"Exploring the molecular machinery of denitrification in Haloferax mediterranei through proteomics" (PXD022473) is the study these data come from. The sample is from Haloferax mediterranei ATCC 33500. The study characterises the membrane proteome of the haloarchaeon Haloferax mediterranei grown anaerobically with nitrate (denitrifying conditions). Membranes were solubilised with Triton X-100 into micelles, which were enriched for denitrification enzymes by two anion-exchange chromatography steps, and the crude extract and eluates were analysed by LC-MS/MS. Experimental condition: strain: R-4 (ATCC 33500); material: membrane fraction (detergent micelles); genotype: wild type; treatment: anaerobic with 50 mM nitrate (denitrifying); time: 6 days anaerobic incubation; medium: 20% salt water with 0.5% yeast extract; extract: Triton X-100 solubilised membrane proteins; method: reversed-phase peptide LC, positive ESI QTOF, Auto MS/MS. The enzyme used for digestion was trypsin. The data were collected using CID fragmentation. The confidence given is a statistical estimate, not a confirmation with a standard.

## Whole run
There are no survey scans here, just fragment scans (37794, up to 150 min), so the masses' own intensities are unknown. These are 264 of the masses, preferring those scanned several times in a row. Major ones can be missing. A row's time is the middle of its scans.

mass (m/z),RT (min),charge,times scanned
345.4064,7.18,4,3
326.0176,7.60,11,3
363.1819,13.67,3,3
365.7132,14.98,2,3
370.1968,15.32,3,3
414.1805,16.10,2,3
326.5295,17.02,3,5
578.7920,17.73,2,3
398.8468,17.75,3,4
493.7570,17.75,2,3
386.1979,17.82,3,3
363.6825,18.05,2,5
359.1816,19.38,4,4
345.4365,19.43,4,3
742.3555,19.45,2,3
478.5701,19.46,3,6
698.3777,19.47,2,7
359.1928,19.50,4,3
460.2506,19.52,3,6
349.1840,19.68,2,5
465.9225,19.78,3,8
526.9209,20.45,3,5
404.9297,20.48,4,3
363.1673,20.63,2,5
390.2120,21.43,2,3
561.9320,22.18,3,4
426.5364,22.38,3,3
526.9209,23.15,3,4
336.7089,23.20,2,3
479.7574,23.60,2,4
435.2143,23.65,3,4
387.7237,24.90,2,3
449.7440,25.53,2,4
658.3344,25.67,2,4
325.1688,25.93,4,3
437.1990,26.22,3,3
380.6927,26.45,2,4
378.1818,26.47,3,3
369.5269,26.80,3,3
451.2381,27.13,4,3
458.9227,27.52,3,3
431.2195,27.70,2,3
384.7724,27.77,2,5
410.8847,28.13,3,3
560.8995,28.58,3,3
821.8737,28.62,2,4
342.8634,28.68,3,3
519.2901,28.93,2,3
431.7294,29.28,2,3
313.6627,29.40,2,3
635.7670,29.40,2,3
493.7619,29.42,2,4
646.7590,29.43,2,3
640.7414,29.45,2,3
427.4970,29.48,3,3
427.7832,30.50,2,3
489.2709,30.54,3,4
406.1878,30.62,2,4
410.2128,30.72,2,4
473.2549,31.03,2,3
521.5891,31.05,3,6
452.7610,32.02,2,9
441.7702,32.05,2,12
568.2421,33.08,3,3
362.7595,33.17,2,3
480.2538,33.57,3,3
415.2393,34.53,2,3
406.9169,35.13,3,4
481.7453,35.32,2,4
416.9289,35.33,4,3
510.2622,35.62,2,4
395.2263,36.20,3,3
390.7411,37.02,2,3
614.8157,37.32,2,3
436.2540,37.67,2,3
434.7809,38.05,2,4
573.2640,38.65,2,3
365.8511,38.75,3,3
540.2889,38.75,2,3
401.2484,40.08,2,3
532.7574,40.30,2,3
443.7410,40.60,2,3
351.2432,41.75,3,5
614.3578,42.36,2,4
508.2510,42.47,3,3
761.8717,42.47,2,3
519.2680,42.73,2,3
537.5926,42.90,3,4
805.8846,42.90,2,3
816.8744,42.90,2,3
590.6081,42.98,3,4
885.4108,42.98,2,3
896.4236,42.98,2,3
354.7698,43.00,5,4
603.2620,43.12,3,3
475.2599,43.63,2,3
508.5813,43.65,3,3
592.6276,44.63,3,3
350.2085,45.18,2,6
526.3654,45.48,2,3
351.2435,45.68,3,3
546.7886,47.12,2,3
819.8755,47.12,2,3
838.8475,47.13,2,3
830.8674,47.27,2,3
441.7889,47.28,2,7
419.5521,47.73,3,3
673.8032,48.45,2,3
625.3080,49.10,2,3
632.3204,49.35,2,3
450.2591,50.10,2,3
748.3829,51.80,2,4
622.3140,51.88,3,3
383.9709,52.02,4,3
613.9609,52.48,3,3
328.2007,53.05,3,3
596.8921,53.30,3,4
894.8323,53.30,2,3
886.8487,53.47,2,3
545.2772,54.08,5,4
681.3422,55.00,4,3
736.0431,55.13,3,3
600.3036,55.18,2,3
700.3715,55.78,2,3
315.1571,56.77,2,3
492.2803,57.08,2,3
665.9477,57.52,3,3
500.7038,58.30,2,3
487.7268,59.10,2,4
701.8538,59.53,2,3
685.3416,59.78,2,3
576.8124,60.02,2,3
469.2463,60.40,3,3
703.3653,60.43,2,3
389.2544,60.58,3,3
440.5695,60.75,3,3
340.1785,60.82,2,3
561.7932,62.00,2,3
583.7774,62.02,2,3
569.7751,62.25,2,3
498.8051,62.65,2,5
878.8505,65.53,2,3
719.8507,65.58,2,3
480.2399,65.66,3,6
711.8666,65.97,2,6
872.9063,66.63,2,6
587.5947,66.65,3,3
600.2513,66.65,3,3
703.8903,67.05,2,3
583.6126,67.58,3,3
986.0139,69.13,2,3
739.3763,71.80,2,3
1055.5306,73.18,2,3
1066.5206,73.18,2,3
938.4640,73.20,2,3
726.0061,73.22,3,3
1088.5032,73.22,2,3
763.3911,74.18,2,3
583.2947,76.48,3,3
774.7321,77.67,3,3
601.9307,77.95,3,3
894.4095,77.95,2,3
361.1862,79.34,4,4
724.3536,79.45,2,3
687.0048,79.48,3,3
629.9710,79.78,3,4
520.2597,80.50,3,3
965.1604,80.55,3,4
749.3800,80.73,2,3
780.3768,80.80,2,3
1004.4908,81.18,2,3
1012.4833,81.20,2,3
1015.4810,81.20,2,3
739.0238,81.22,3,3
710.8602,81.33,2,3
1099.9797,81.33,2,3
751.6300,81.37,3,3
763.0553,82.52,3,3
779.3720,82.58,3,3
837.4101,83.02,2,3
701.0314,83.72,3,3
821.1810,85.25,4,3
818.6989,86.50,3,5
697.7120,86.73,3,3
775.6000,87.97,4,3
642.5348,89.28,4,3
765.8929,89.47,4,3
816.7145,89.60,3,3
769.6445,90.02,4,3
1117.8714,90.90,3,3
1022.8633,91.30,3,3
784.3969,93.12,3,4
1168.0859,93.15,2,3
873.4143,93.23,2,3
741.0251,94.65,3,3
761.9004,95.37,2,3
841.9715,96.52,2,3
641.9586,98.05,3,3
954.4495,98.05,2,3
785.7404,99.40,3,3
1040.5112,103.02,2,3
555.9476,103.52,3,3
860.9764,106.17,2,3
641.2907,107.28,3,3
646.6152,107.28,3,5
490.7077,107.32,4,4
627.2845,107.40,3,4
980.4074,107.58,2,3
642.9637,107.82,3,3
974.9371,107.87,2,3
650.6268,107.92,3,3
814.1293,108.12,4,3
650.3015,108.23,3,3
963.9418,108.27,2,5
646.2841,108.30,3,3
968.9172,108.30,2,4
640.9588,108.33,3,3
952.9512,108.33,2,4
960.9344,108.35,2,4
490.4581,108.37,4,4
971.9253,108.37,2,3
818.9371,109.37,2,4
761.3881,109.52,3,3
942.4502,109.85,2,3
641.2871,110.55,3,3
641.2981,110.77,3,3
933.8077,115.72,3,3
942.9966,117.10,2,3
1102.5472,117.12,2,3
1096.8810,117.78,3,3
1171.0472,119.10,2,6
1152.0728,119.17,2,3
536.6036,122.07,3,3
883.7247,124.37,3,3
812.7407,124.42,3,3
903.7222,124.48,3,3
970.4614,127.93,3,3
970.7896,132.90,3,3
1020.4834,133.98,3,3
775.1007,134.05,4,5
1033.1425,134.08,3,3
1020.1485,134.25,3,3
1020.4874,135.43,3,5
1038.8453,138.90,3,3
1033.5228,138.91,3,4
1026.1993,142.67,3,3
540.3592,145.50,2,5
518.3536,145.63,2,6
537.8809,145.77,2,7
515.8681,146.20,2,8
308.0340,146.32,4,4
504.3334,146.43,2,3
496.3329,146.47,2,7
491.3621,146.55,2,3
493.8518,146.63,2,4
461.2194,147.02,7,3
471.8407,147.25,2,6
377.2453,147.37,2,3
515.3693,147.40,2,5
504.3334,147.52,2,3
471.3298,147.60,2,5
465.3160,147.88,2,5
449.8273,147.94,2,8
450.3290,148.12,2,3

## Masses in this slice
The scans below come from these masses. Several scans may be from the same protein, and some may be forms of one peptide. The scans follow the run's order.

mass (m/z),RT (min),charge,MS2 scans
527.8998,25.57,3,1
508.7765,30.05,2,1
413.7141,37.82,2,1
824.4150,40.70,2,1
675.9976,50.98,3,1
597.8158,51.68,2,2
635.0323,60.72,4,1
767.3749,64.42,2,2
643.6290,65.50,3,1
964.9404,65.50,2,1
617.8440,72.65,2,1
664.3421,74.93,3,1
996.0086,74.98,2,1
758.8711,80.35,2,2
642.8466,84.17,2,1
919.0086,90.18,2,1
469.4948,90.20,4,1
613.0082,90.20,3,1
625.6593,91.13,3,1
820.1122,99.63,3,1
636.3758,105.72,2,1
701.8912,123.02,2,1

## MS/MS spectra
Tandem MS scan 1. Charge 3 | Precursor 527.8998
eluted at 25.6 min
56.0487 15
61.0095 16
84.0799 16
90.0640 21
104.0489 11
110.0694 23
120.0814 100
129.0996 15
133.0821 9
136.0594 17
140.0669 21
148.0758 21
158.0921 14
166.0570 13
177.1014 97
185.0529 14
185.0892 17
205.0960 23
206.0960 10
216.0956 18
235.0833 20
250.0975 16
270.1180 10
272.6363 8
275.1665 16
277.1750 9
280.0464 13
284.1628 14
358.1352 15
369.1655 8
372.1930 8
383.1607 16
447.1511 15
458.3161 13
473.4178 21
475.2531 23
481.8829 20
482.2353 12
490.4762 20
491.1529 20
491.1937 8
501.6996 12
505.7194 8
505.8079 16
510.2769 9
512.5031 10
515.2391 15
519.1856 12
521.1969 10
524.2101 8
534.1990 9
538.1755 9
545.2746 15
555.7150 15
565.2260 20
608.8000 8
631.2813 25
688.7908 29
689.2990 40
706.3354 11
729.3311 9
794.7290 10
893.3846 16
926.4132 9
Ion assignments: 275.1665 y3 +AGK, 475.2531 y5 +AE, 706.3354 y8 +SGS, 515.2391 y11++ +HDA, 631.2813 y13++ +TM, 688.7908 y14++ +D, 205.0960 b2 +GF, 272.6363 y6-H2O++, 689.2990 y8-NH3, 534.1990 b5-H2O, 177.1014 a2, 216.0956 internal-ASG, 84.0799 K-NH3 immonium, 110.0694 H immonium, 120.0814 F immonium
Top hit: GFDTMHDASGSAEAGK as its M+1 isotope
Posterior probability: 55%
Source protein: Sulfatase-like protein (aslA, I3R4Y0), if the peptide is right

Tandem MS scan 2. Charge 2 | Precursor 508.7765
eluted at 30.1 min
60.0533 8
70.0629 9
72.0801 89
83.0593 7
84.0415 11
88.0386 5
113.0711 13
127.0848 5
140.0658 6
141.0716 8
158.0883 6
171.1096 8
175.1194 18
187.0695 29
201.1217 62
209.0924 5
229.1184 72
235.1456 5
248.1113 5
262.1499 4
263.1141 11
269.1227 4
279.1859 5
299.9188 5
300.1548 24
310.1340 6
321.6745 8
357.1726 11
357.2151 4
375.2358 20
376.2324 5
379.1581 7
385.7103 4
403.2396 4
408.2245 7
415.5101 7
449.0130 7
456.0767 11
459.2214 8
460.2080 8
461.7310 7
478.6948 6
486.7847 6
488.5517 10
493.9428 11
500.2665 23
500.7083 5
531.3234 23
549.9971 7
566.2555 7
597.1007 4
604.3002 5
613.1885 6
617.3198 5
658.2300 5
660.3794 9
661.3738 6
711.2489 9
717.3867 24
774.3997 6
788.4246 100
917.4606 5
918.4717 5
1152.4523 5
Ion assignments: 175.1194 y1 +R, 375.2358 y3 +SI, 531.3234 y5 +GV, 660.3794 y6 +E, 717.3867 y7 +G, 788.4246 y8 +A, 917.4606 y9 +E, 229.1184 b2 +VE, 300.1548 b3 +A, 357.1726 b4 +G, 385.7103 y8-H2O++, 201.1217 a2, 500.2665 p-NH3++, 187.0695 internal-GE, 357.2151 internal-GVSI, 72.0801 V immonium, 918.4717 y9 13C
Top hit: VEAGEGVSIR
Posterior probability: 99%
Source protein: Phosphoribosylformylglycinamidine cyclo-ligase (purM, I3R515)

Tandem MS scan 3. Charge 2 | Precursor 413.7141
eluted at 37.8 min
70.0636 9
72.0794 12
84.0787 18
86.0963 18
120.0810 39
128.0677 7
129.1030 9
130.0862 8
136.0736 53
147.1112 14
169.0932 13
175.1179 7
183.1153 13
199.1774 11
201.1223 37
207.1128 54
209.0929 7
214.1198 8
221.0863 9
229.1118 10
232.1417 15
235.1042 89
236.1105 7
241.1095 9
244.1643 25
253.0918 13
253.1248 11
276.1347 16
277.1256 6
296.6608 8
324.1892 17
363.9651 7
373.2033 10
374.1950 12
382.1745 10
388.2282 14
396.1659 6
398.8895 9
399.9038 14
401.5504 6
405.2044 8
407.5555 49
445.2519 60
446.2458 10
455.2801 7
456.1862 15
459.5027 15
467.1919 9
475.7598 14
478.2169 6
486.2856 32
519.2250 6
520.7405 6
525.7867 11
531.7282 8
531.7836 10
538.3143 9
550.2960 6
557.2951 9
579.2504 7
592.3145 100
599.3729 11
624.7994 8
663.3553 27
Ion assignments: 175.1179 y1 +R, 232.1417 y2 +G, 388.2282 y4 +GV, 445.2519 y5 +G, 592.3145 y6 +F, 296.6608 y6++, 663.3553 y7 +A, 235.1042 b2 +YA, 382.1745 b3 +F, 478.2169 b5-H2O, 207.1128 a2, 405.2044 p-NH3++, 276.1347 internal-AFG, 72.0794 V immonium, 120.0810 F immonium, 136.0736 Y immonium
Top hit: YAFGGVGR
Posterior probability: 99%
Source protein: Sulfatase-like protein (aslA, I3R4Y0)

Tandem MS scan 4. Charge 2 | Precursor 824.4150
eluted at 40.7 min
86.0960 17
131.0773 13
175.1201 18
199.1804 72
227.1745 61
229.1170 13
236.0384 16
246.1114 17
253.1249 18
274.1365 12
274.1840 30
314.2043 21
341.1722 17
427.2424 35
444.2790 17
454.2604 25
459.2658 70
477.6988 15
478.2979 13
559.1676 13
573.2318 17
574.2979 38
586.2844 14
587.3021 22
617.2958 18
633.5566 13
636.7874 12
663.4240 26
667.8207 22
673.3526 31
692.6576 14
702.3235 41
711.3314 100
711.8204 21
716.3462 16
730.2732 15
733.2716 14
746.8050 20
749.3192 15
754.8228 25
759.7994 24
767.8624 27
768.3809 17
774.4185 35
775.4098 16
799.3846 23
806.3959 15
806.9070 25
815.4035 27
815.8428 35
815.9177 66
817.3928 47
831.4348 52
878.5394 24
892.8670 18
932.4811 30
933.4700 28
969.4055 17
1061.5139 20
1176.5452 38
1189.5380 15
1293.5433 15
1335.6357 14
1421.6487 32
Ion assignments: 175.1201 y1 +R, 274.1840 y2 +V, 459.2658 y4 +GQ, 574.2979 y5 +D, 673.3526 y6 +V, 774.4185 y7 +T, 831.4348 y8 +G, 932.4811 y9 +T, 1061.5139 y10 +E, 1176.5452 y11 +D, 667.8207 y13++ +GT, 1421.6487 y14 +S, 711.3314 y14++, 767.8624 y15++ +L, 227.1745 b2 +LL, 314.2043 b3 +S, 587.3021 b6 +GTD, 716.3462 b7 +E, 817.3928 b8 +T, 1189.5380 b12, 702.3235 y14-H2O++, 454.2604 b5-H2O, 799.3846 b8-H2O, 199.1804 a2, 815.4035 p-H2O++, 86.0960 L/I immonium
Top hit: LLSGTDETGTVDGQVR
Posterior probability: 99%
Source protein: Sulfatase-like protein (aslA, I3R4Y0)

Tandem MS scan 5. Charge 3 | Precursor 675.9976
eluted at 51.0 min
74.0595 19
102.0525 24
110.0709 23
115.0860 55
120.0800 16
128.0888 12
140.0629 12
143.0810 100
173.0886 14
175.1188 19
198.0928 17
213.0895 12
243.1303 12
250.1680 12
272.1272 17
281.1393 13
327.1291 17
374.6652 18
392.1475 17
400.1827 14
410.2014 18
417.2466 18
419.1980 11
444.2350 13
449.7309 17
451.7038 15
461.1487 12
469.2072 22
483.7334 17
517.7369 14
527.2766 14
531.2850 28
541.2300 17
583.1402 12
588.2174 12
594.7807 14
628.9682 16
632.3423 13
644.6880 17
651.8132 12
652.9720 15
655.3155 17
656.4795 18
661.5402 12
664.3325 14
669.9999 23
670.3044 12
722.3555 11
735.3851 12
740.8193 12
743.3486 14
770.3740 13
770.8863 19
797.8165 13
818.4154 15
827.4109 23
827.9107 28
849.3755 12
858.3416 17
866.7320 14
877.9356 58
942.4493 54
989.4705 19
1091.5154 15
Ion assignments: 175.1188 y1 +R, 417.2466 y3 +LE, 531.2850 y4 +N, 632.3423 y5 +T, 818.4154 y6 +W, 989.4705 y9 +GGG, 770.3740 y15++, 827.4109 y16++ +N, 877.9356 y17++ +T, 942.4493 y18++ +E, 143.0810 b2 +AA, 272.1272 b3 +E, 419.1980 b9++, 655.3155 y12-NH3++, 469.2072 b5-H2O, 541.2300 b6-NH3, 115.0860 a2, 669.9999 p-H2O+++, 74.0595 T immonium, 110.0709 H immonium, 827.9107 y16++ 13C
Top hit: AAETNAAAHVTGGGWTNLER
Posterior probability: 99%
Source protein: Phosphoribosylformylglycinamidine cyclo-ligase (purM, I3R515)

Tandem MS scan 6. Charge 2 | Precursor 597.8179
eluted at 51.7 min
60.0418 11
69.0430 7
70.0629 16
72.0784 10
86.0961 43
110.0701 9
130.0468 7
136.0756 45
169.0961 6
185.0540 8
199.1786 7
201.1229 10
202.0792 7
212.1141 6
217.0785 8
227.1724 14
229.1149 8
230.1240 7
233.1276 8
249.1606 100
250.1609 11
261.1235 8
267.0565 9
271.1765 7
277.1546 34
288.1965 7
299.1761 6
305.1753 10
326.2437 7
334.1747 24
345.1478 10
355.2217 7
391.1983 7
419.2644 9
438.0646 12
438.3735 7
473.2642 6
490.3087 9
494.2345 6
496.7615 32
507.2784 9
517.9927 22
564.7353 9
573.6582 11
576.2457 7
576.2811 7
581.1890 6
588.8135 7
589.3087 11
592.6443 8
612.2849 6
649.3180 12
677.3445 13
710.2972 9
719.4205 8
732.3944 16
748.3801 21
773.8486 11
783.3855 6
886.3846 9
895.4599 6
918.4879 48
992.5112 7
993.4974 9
Ion assignments: 677.3445 y7, 748.3801 y8 +A, 918.4879 y10 +GL, 277.1546 b2 +YL, 334.1747 b3 +G, 507.2784 y11-H2O++, 249.1606 a2, 588.8135 p-H2O++, 589.3087 p-NH3++, 86.0961 L/I immonium, 136.0756 Y immonium
Top hit: YLGLATDGVGTK
Posterior probability: 90%
Source protein: Phosphoribosylformylglycinamidine cyclo-ligase (purM, I3R515)

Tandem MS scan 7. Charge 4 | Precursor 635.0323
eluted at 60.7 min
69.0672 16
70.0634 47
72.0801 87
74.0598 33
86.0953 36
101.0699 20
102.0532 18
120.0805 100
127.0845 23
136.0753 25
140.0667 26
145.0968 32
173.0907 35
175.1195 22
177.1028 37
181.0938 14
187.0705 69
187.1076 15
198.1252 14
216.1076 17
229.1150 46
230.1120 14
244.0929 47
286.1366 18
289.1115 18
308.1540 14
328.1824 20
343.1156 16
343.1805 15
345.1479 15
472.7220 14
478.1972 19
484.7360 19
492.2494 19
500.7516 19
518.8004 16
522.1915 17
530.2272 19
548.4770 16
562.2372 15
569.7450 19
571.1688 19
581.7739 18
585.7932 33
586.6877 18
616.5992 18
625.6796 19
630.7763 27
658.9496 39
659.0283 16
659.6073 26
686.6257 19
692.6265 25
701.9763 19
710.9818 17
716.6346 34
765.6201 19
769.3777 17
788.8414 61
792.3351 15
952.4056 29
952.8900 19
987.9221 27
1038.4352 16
Ion assignments: 175.1195 y1 +R, 952.4056 y16++, 987.9221 y17++ +A, 658.9496 y17+++, 1038.4352 y18++ +T, 692.6265 y18+++, 187.0705 b2 +DA, 244.0929 b3 +G, 630.7763 p-NH3++++, 230.1120 internal-TAG, 74.0598 T immonium, 120.0805 F immonium, 136.0753 Y immonium
Top hit: DAGFATAGYTDNHFTSGSYHFDR
Posterior probability: 90%
Source protein: Sulfatase-like protein (aslA, I3R4Y0)

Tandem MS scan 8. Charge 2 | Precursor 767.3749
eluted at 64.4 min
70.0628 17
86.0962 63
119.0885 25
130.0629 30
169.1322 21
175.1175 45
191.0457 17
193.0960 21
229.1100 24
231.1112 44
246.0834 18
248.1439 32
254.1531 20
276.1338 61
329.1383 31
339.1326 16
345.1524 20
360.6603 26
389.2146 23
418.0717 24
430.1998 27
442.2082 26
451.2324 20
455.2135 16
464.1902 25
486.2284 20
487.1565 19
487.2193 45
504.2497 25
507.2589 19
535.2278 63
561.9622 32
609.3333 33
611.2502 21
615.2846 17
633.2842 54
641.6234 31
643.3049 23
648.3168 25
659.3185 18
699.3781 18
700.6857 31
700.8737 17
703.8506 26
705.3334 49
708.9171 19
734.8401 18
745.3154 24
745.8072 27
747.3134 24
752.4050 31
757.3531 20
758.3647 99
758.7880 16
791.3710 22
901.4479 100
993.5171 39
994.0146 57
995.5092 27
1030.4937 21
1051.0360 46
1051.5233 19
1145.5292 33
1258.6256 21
Ion assignments: 175.1175 y1 +R, 464.1902 y3 +EC(cam), 535.2278 y4 +A, 648.3168 y5 +I, 705.3334 y6 +G, 901.4479 y8 +PV, 451.2324 y8++, 1030.4937 y9 +E, 1145.5292 y10 +D, 1258.6256 y11 +L, 276.1338 b2 +QF, 389.2146 b3 +L, 504.2497 b4 +D, 633.2842 b5 +E, 486.2284 b4-H2O, 487.2193 b4-NH3, 615.2846 b5-H2O, 248.1439 a2, 758.3647 p-H2O++, 455.2135 internal-LDEP, 70.0628 P immonium, 86.0962 L/I immonium
Top hit: QFLDEPVGIAEC(cam)R
Posterior probability: 99%
Source protein: Sulfatase-like protein (aslA, I3R4Y0)

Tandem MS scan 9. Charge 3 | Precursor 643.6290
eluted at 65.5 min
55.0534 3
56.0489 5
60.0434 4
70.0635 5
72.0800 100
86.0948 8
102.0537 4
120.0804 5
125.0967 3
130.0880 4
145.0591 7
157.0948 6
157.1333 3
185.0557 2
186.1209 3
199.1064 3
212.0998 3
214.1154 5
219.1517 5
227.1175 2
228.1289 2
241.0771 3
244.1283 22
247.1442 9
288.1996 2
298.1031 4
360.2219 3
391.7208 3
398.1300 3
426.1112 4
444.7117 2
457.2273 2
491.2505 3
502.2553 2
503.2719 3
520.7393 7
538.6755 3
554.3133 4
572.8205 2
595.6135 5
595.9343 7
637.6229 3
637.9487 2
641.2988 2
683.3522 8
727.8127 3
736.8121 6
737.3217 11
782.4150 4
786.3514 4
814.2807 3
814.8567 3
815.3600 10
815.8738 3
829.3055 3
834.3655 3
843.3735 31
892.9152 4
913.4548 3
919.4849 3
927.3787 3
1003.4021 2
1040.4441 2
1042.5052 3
Ion assignments: 288.1996 y2 +LR, 554.3133 y4 +EH, 683.3522 y5 +E, 782.4150 y6 +V, 913.4548 y7 +M, 457.2273 y7++, 1042.5052 y8 +E, 736.8121 y12++, 786.3514 y13++ +V, 814.8567 y14++ +G, 843.3735 y15++ +G, 892.9152 y16++ +V, 145.0591 b2 +SG, 244.1283 b3 +V, 727.8127 y12-H2O++, 834.3655 y15-H2O++, 60.0434 a1, 637.6229 p-H2O+++, 637.9487 p-NH3+++, 72.0800 V immonium, 86.0948 L/I immonium, 102.0537 E immonium
Top hit: SGVGGVDEGEEMVEEHLR
Posterior probability: 99%
Source protein: Sulfatase-like protein (aslA, I3R4Y0)

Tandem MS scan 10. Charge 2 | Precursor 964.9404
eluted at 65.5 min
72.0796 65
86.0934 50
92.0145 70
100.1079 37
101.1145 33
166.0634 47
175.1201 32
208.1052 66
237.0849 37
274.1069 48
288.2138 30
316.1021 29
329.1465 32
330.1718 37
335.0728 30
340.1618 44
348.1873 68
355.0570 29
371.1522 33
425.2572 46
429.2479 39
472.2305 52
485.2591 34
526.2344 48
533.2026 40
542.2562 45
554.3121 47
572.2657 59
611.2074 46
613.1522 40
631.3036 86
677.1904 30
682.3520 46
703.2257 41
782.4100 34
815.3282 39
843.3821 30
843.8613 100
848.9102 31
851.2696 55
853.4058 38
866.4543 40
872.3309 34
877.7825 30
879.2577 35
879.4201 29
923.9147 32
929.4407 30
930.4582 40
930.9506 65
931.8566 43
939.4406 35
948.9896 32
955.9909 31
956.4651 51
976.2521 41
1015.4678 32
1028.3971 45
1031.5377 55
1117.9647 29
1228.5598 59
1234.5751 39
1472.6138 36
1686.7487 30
The same neutral mass as scan 9, in a different charge state and at about the same time. Shared peaks include that scan's y4, y6 and y15++.
Ion assignments: 175.1201 y1 +R, 425.2572 y3 +HL, 554.3121 y4 +E, 782.4100 y6 +VE, 1228.5598 y10, 1472.6138 y12 +DE, 843.3821 y15++ +GGV, 572.2657 b7, 340.1618 b5-H2O, 72.0796 V immonium
Top hit: SGVGGVDEGEEMVEEHLR
Posterior probability: 90%
Source protein: Sulfatase-like protein (aslA, I3R4Y0)

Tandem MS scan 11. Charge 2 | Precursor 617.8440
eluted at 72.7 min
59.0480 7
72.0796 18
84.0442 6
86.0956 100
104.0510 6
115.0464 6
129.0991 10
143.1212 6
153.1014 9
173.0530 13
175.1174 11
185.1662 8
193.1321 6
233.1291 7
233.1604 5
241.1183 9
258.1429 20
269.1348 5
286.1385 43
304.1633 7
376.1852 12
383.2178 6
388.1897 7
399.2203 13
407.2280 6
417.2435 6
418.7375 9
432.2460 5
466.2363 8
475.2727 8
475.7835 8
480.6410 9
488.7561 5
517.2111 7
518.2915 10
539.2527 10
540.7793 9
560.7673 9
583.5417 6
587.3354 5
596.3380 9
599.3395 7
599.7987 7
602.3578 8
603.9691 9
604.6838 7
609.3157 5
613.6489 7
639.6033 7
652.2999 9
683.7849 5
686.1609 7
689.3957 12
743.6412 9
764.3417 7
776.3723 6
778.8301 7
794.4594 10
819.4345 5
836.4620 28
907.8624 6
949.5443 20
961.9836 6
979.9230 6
Ion assignments: 175.1174 y1 +R, 304.1633 y2 +E, 417.2435 y3 +I, 518.2915 y4 +T, 689.3957 y5 +K(carb), 836.4620 y6 +F, 418.7375 y6++, 949.5443 y7 +L, 475.2727 y7++, 173.0530 b2 +DG, 286.1385 b3 +I, 399.2203 b4 +L, 819.4345 y6-NH3, 258.1429 a3, 84.0442 E-H2O immonium, 86.0956 L/I immonium
Top hit: DGILFK(carb)TIER
Posterior probability: 90%
Source protein: Sulfatase-like protein (aslA, I3R4Y0)

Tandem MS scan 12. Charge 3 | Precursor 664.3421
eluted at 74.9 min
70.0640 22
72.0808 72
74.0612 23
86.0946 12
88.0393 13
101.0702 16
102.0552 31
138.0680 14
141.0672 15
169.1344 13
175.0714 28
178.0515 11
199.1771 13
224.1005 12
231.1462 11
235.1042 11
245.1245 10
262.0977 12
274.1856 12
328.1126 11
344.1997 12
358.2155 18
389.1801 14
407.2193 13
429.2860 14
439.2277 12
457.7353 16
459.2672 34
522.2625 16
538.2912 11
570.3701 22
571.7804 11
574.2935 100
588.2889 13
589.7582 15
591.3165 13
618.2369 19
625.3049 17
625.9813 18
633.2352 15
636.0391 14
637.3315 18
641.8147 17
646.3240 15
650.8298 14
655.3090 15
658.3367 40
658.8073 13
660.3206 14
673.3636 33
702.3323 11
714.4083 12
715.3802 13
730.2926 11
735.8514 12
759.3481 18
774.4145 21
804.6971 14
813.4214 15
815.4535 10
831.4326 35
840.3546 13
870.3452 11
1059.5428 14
Relative to scan 4, this peptide measures about 343.19 Da heavier. Recurring here: scan 4's y2, y4, y5, y6, y7 and y8. Shifted by that mass: scan 4's b2 to 570.3701 (b5 here), b7 to 1059.5428 (b10 here).
Ion assignments: 274.1856 y2 +VR, 459.2672 y4 +GQ, 574.2935 y5 +D, 673.3636 y6 +V, 774.4145 y7 +T, 831.4326 y8 +G, 344.1997 b3 +VPF, 570.3701 b5 +LL, 714.4083 b7 +SG, 815.4535 b8 +T, 1059.5428 b10 +DE, 813.4214 y8-H2O, 407.2193 y8-H2O++, 457.7353 y9-H2O++, 522.2625 y10-H2O++, 658.8073 y13-H2O++, 702.3323 y14-H2O++, 759.3481 y15-NH3++, 169.1344 a2, 658.3367 p-H2O+++, 358.2155 internal-PFL, 70.0640 P immonium, 72.0808 V immonium, 74.0612 T immonium, 86.0946 L/I immonium, 88.0393 D immonium, 101.0702 Q immonium, 102.0552 E immonium
Top hit: VPFLLSGTDETGTVDGQVR
Posterior probability: 99%
Source protein: Sulfatase-like protein (aslA, I3R4Y0)

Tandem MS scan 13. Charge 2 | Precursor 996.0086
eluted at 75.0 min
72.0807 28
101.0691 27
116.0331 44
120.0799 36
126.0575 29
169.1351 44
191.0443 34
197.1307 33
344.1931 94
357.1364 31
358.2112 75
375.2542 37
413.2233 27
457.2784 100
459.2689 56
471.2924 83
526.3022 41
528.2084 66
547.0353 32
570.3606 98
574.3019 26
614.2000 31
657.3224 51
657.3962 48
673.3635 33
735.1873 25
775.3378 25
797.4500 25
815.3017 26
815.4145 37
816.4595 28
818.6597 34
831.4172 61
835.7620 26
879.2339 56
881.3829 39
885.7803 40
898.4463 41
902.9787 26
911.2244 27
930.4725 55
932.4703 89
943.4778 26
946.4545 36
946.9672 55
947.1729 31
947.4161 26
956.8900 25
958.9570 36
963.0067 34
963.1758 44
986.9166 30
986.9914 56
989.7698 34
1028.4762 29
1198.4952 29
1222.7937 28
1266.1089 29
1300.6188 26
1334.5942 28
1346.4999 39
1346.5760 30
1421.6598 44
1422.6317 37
The same neutral mass as scan 12, in a different charge state and at about the same time. Shared peaks include scan 12's b3, b5, y4, y5, y6 and y8.
Ion assignments: 459.2689 y4, 574.3019 y5 +D, 673.3635 y6 +V, 831.4172 y8 +GT, 932.4703 y9 +T, 1334.5942 y13, 1421.6598 y14 +S, 946.4545 y18++, 197.1307 b2 +VP, 344.1931 b3 +F, 457.2784 b4 +L, 570.3606 b5 +L, 657.3962 b6 +S, 930.4725 b9 +GTD, 815.4145 y16-H2O++, 797.4500 b8-H2O, 1300.6188 b13-H2O, 169.1351 a2, 986.9914 p-H2O++, 358.2112 internal-PFL, 471.2924 internal-PFLL, 72.0807 V immonium, 101.0691 Q immonium, 120.0799 F immonium
Top hit: VPFLLSGTDETGTVDGQVR
Posterior probability: 99%
Source protein: Sulfatase-like protein (aslA, I3R4Y0)

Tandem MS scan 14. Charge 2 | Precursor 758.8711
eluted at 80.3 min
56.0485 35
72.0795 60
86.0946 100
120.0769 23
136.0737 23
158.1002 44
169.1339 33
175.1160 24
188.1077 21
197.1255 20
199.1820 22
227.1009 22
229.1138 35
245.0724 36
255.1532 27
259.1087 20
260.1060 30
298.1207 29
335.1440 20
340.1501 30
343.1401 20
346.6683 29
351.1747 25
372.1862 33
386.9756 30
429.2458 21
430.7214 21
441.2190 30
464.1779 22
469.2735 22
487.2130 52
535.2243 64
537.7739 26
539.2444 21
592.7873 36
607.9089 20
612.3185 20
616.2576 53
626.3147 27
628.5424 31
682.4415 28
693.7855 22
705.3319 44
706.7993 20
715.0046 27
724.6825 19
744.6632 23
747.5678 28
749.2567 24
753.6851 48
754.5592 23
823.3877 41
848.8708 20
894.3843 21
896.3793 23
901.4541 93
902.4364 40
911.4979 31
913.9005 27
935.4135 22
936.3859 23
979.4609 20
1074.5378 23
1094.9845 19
Compared with scan 8, the neutral mass is about 17.01 Da lighter. Shared peaks include scan 8's y1, y4, y6 and y8.
Ion assignments: 175.1160 y1 +R, 335.1440 y2 +C(cam), 535.2243 y4 +AE, 705.3319 y6 +GI, 901.4541 y8 +PV, 259.1087 b2 +(pyro)-QF, 372.1862 b3 +L, 487.2130 b4 +D, 616.2576 b5 +E, 72.0795 V immonium, 86.0946 L/I immonium, 120.0769 F immonium
Top hit: (pyro)-QFLDEPVGIAEC(cam)R
Posterior probability: 90%
Source protein: Sulfatase-like protein (aslA, I3R4Y0)

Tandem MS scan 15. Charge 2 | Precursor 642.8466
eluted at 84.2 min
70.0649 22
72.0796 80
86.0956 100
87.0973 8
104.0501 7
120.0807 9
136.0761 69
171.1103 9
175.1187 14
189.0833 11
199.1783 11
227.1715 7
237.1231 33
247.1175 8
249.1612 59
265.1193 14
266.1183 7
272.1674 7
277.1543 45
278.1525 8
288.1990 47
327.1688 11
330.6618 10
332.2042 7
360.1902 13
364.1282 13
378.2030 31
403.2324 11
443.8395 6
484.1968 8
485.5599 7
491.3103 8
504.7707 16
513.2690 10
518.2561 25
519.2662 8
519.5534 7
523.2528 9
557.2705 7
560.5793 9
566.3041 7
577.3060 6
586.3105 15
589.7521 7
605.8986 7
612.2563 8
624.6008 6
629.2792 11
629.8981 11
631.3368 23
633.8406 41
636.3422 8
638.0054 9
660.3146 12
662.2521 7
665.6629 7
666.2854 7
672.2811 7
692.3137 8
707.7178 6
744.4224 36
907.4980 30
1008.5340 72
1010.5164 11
Ion assignments: 175.1187 y1 +R, 288.1990 y2 +L, 403.2324 y3 +D, 518.2561 y4 +D, 631.3368 y5 +L, 744.4224 y6 +L, 907.4980 y7 +Y, 1008.5340 y8 +T, 504.7707 y8++, 586.3105 y9++ +Y, 277.1543 b2 +LY, 378.2030 b3 +T, 577.3060 y9-H2O++, 360.1902 b3-H2O, 523.2528 b4-H2O, 636.3422 b5-H2O, 249.1612 a2, 633.8406 p-H2O++, 237.1231 internal-YT-CO, 265.1193 internal-YT, 86.0956 L/I immonium, 136.0761 Y immonium
Top hit: LYTYLLDDLR
Posterior probability: 99%
Source protein: Phosphoribosylformylglycinamidine cyclo-ligase (purM, I3R515)

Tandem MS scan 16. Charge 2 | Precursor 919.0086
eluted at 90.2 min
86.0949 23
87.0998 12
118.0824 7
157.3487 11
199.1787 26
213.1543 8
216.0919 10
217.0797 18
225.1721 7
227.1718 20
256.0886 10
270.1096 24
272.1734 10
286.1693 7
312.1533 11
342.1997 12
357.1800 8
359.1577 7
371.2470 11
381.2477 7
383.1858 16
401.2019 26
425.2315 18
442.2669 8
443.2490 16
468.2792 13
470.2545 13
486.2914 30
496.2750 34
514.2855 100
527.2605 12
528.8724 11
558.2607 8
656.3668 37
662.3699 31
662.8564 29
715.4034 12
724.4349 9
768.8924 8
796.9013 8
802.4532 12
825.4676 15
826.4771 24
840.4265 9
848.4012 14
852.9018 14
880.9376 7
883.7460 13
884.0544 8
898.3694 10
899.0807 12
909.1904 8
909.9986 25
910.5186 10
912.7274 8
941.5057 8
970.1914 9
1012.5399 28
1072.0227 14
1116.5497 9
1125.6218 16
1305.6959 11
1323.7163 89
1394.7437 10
Ion assignments: 272.1734 y2 +PR, 371.2470 y3 +V, 656.3668 y6 +GLD, 826.4771 y8 +AV, 941.5057 y9 +D, 1012.5399 y10 +A, 1125.6218 y11 +L, 1323.7163 y13 +PT, 662.3699 y13++, 1394.7437 y14 +A, 227.1718 b2 +LL, 342.1997 b3 +D, 443.2490 b4 +T, 514.2855 b5 +A, 825.4676 b8 +PTL, 1305.6959 y13-H2O, 425.2315 b4-H2O, 496.2750 b5-H2O, 199.1787 a2, 486.2914 a5, 909.9986 p-H2O++, 217.0797 internal-DT, 312.1533 internal-DVP, 401.2019 internal-LDTA, 86.0949 L/I immonium
Top hit: LLDTAPTLADAVGLDVPR
Posterior probability: 99%
Source protein: Sulfatase-like protein (aslA, I3R4Y0)

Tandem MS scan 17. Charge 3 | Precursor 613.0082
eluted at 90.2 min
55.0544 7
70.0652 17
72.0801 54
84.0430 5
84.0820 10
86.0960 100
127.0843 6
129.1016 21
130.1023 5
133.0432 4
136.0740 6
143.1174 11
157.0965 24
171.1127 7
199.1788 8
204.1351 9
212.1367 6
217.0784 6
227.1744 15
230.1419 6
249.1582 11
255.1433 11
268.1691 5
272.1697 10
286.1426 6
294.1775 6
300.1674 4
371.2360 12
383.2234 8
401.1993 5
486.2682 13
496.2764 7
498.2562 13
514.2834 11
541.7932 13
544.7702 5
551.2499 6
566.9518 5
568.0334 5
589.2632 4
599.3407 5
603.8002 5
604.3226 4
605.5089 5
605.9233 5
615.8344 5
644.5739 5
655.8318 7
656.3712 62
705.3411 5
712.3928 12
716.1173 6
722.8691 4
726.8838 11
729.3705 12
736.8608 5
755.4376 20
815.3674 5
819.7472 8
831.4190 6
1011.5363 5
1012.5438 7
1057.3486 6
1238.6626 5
The same neutral mass as scan 16, in a different charge state and at about the same time. Shared peaks include that scan's b2, b5, y2, y6 and y10.
Ion assignments: 272.1697 y2 +PR, 371.2360 y3 +V, 486.2682 y4 +D, 599.3407 y5 +L, 656.3712 y6 +G, 755.4376 y7 +V, 1012.5438 y10 +ADA, 227.1744 b2 +LL, 514.2834 b5 +DTA, 712.3928 b7 +PT, 1011.5363 b10 +LAD, 1238.6626 b13 +AVG, 255.1433 y2-NH3, 498.2562 y10-NH3++, 496.2764 b5-H2O, 199.1788 a2, 129.1016 internal-VG-CO, 143.1174 internal-AV-CO, 157.0965 internal-VG, 171.1127 internal-AV, 401.1993 internal-LDTA, 70.0652 P immonium, 72.0801 V immonium, 86.0960 L/I immonium
Top hit: LLDTAPTLADAVGLDVPR
Posterior probability: 99%
Source protein: Sulfatase-like protein (aslA, I3R4Y0)

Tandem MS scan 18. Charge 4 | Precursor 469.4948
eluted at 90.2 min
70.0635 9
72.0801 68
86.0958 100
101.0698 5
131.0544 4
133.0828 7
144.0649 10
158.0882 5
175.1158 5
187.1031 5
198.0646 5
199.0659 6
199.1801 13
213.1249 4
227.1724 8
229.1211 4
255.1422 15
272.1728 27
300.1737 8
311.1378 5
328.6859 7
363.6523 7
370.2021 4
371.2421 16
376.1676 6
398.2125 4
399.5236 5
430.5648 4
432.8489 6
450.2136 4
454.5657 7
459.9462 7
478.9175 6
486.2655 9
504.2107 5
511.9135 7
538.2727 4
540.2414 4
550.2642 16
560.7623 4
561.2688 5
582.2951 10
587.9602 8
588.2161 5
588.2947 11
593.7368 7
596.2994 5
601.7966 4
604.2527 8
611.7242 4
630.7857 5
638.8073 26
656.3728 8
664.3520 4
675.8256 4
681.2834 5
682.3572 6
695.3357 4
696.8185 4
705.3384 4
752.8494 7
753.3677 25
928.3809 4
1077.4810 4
Ion assignments: 175.1158 y1 +R, 272.1728 y2 +P, 371.2421 y3 +V, 486.2655 y4 +D, 300.1737 y5++ +L, 656.3728 y6 +G, 328.6859 y6++, 582.2951 y11++, 227.1724 b2 +LL, 255.1422 y2-NH3, 199.1801 a2, 70.0635 P immonium, 72.0801 V immonium, 86.0958 L/I immonium
Top hit: LLDTAPTLADAVGLDVPR with a calcium ion in place of two protons (+37.947 Da) (unlocalised)
Posterior probability: 40%
Source protein: Sulfatase-like protein (aslA, I3R4Y0), if the peptide is right

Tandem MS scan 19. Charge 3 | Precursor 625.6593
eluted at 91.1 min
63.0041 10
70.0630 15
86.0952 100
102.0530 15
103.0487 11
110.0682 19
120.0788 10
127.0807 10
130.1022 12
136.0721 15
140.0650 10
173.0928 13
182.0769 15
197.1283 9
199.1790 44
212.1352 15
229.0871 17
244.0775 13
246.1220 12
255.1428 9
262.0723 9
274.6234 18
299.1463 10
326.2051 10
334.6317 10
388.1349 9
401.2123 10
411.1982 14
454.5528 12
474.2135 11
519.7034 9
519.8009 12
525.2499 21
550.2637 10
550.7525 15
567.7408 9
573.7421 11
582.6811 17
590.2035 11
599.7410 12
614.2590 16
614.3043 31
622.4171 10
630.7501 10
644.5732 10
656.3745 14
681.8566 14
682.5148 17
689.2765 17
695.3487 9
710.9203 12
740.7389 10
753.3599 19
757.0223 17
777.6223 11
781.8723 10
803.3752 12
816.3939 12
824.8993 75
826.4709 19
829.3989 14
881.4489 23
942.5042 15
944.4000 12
Ion assignments: 656.3745 y6, 826.4709 y8 +AV, 824.8993 y16++, 550.2637 y16+++, 881.4489 y17++ +L, 255.1428 y2-NH3, 816.3939 y16-NH3++, 199.1790 a2, 70.0630 P immonium, 86.0952 L/I immonium
Top hit: LLDTAPTLADAVGLDVPR + a calcium ion in place of two protons (+37.947 Da) (site open)
Posterior probability: 25%
Source protein: Sulfatase-like protein (aslA, I3R4Y0), if the peptide is right

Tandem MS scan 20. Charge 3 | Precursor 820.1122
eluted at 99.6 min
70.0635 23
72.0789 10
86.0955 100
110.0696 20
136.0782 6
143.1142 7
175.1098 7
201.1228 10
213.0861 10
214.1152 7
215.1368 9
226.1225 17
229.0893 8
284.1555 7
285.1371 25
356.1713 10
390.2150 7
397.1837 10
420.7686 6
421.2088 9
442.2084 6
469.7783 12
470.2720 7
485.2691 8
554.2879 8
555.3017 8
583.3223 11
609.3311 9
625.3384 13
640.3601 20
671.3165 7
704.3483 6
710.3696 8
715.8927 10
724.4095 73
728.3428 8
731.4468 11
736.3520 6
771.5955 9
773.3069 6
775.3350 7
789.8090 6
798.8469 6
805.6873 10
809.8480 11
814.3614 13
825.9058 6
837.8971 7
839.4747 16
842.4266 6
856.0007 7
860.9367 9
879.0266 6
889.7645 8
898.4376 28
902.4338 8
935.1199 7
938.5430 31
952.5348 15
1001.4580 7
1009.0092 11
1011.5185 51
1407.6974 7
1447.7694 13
Ion assignments: 625.3384 y5, 839.4747 y7 +TL, 938.5430 y8 +V, 469.7783 y8++, 640.3601 y13++, 724.4095 y15++ +PA, 285.1371 b2 +HF, 356.1713 b3 +A, 671.3165 b6 +SID, 728.3428 b7 +G, 421.2088 b8++ +L, 898.4376 b9 +G, 1011.5185 b10 +L, 1407.6974 b16, 704.3483 b16++, 715.8927 y15-NH3++, 201.1228 internal-SI, 397.1837 internal-PAGGGG, 70.0635 P immonium, 72.0789 V immonium, 86.0955 L/I immonium, 110.0696 H immonium
Top hit: HFASIDGLGLPAGGGGIVTLAEHLR
Posterior probability: 99%
Source protein: Sulfatase-like protein (aslA, I3R4Y0)

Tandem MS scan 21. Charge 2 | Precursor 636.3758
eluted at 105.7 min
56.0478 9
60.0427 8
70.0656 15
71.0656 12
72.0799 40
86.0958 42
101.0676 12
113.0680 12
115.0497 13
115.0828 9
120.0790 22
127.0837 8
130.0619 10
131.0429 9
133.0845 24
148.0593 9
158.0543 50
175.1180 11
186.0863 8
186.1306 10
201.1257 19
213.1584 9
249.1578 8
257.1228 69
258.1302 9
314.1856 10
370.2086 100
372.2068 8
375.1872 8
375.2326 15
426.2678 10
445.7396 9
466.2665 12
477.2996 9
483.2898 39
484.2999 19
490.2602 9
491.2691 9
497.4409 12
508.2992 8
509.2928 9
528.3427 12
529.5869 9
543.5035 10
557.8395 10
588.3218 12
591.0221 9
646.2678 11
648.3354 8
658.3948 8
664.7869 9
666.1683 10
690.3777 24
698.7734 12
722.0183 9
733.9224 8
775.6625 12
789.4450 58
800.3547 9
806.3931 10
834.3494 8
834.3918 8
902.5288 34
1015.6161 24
Ion assignments: 175.1180 y1 +R, 375.2326 y3 +SL, 490.2602 y4 +D, 690.3777 y6 +TV, 789.4450 y7 +V, 902.5288 y8 +L, 1015.6161 y9 +L, 557.8395 y10++ +V, 158.0543 b1 +(carb)-N, 257.1228 b2 +V, 370.2086 b3 +L, 483.2898 b4 +L, 466.2665 b4-NH3, 130.0619 a1, 213.1584 internal-VL, 72.0799 V immonium, 86.0958 L/I immonium
Top hit: (carb)-NVLLVTVDSLR
Posterior probability: 90%
Source protein: Sulfatase-like protein (aslA, I3R4Y0)

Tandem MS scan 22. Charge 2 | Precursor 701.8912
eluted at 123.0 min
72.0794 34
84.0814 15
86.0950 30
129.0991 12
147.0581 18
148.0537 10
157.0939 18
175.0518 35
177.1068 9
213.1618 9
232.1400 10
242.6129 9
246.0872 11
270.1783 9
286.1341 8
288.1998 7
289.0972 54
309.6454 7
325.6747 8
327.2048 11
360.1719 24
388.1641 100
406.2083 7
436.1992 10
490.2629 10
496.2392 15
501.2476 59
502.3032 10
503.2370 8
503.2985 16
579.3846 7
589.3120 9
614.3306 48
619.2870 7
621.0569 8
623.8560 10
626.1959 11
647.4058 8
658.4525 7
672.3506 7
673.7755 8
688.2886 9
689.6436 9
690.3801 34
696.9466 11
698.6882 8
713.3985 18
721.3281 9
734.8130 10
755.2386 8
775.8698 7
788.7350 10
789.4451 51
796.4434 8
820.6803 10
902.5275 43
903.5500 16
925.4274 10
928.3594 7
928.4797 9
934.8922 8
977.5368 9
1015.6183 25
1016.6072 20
Against scan 21, the neutral mass is about 131.03 Da heavier. The peaks in common include scan 21's y4, y6, y7, y8 and y9. Shifted by that mass: that scan's b2 to 388.1641 (b3 here), b3 to 501.2476 (b4 here), b4 to 614.3306 (b5 here).
Ion assignments: 288.1998 y2 +LR, 490.2629 y4 +DS, 690.3801 y6 +TV, 789.4451 y7 +V, 902.5275 y8 +L, 1015.6183 y9 +L, 175.0518 b1 +(carb)-M, 289.0972 b2 +N, 388.1641 b3 +V, 501.2476 b4 +L, 614.3306 b5 +L, 713.3985 b6 +V, 796.4434 b7-H2O, 147.0581 a1, 360.1719 a3, 327.2048 internal-NVL, 72.0794 V immonium, 86.0950 L/I immonium
Top hit: (carb)-MNVLLVTVDSLR
Posterior probability: 90%
Source protein: Sulfatase-like protein (aslA, I3R4Y0)

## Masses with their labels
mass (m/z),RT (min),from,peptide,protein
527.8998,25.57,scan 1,GFDTMHDASGSAEAGK as its M+1 isotope (uncertain),"aslA, if the peptide is right"
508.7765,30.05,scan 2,VEAGEGVSIR,purM
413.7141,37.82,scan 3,YAFGGVGR,aslA
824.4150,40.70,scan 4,LLSGTDETGTVDGQVR,aslA
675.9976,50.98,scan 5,AAETNAAAHVTGGGWTNLER,purM
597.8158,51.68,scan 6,YLGLATDGVGTK,purM
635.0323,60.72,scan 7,DAGFATAGYTDNHFTSGSYHFDR,aslA
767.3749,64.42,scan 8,QFLDEPVGIAEC(cam)R,aslA
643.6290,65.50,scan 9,SGVGGVDEGEEMVEEHLR,aslA
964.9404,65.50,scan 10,SGVGGVDEGEEMVEEHLR,aslA
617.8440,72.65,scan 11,DGILFK(carb)TIER,aslA
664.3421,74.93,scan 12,VPFLLSGTDETGTVDGQVR,aslA
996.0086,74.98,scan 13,VPFLLSGTDETGTVDGQVR,aslA
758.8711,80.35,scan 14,(pyro)-QFLDEPVGIAEC(cam)R,aslA
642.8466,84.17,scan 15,LYTYLLDDLR,purM
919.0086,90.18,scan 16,LLDTAPTLADAVGLDVPR,aslA
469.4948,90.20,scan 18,LLDTAPTLADAVGLDVPR + a calcium ion in place of two protons (+37.947 Da) (site open) (only a guess),"aslA, if the peptide is right"
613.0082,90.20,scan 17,LLDTAPTLADAVGLDVPR,aslA
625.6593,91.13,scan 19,"LLDTAPTLADAVGLDVPR and a calcium ion in place of two protons (+37.947 Da), position not fixed by the fragments (only a guess)","aslA, if the peptide is right"
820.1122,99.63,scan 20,HFASIDGLGLPAGGGGIVTLAEHLR,aslA
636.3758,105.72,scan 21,(carb)-NVLLVTVDSLR,aslA
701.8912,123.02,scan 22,(carb)-MNVLLVTVDSLR,aslA

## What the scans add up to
- Scans 2, 5, 6 and 15: 4 peptides of Phosphoribosylformylglycinamidine cyclo-ligase (purM, I3R515). These scans cover residues 49-60, 216-245 and 311-320 of its 324 residues.
- Scans 3, 4, 7, 8, 9, 10, 11, 12, 13, 14, 16, 17, 20, 21 and 22: 11 peptides of Sulfatase-like protein (aslA, I3R4Y0). These scans cover residues 1-12, 56-103, 131-140, 204-216, 299-335, 355-362 and 431-448 of its 454 residues. Scans 1, 18 and 19 may belong here too.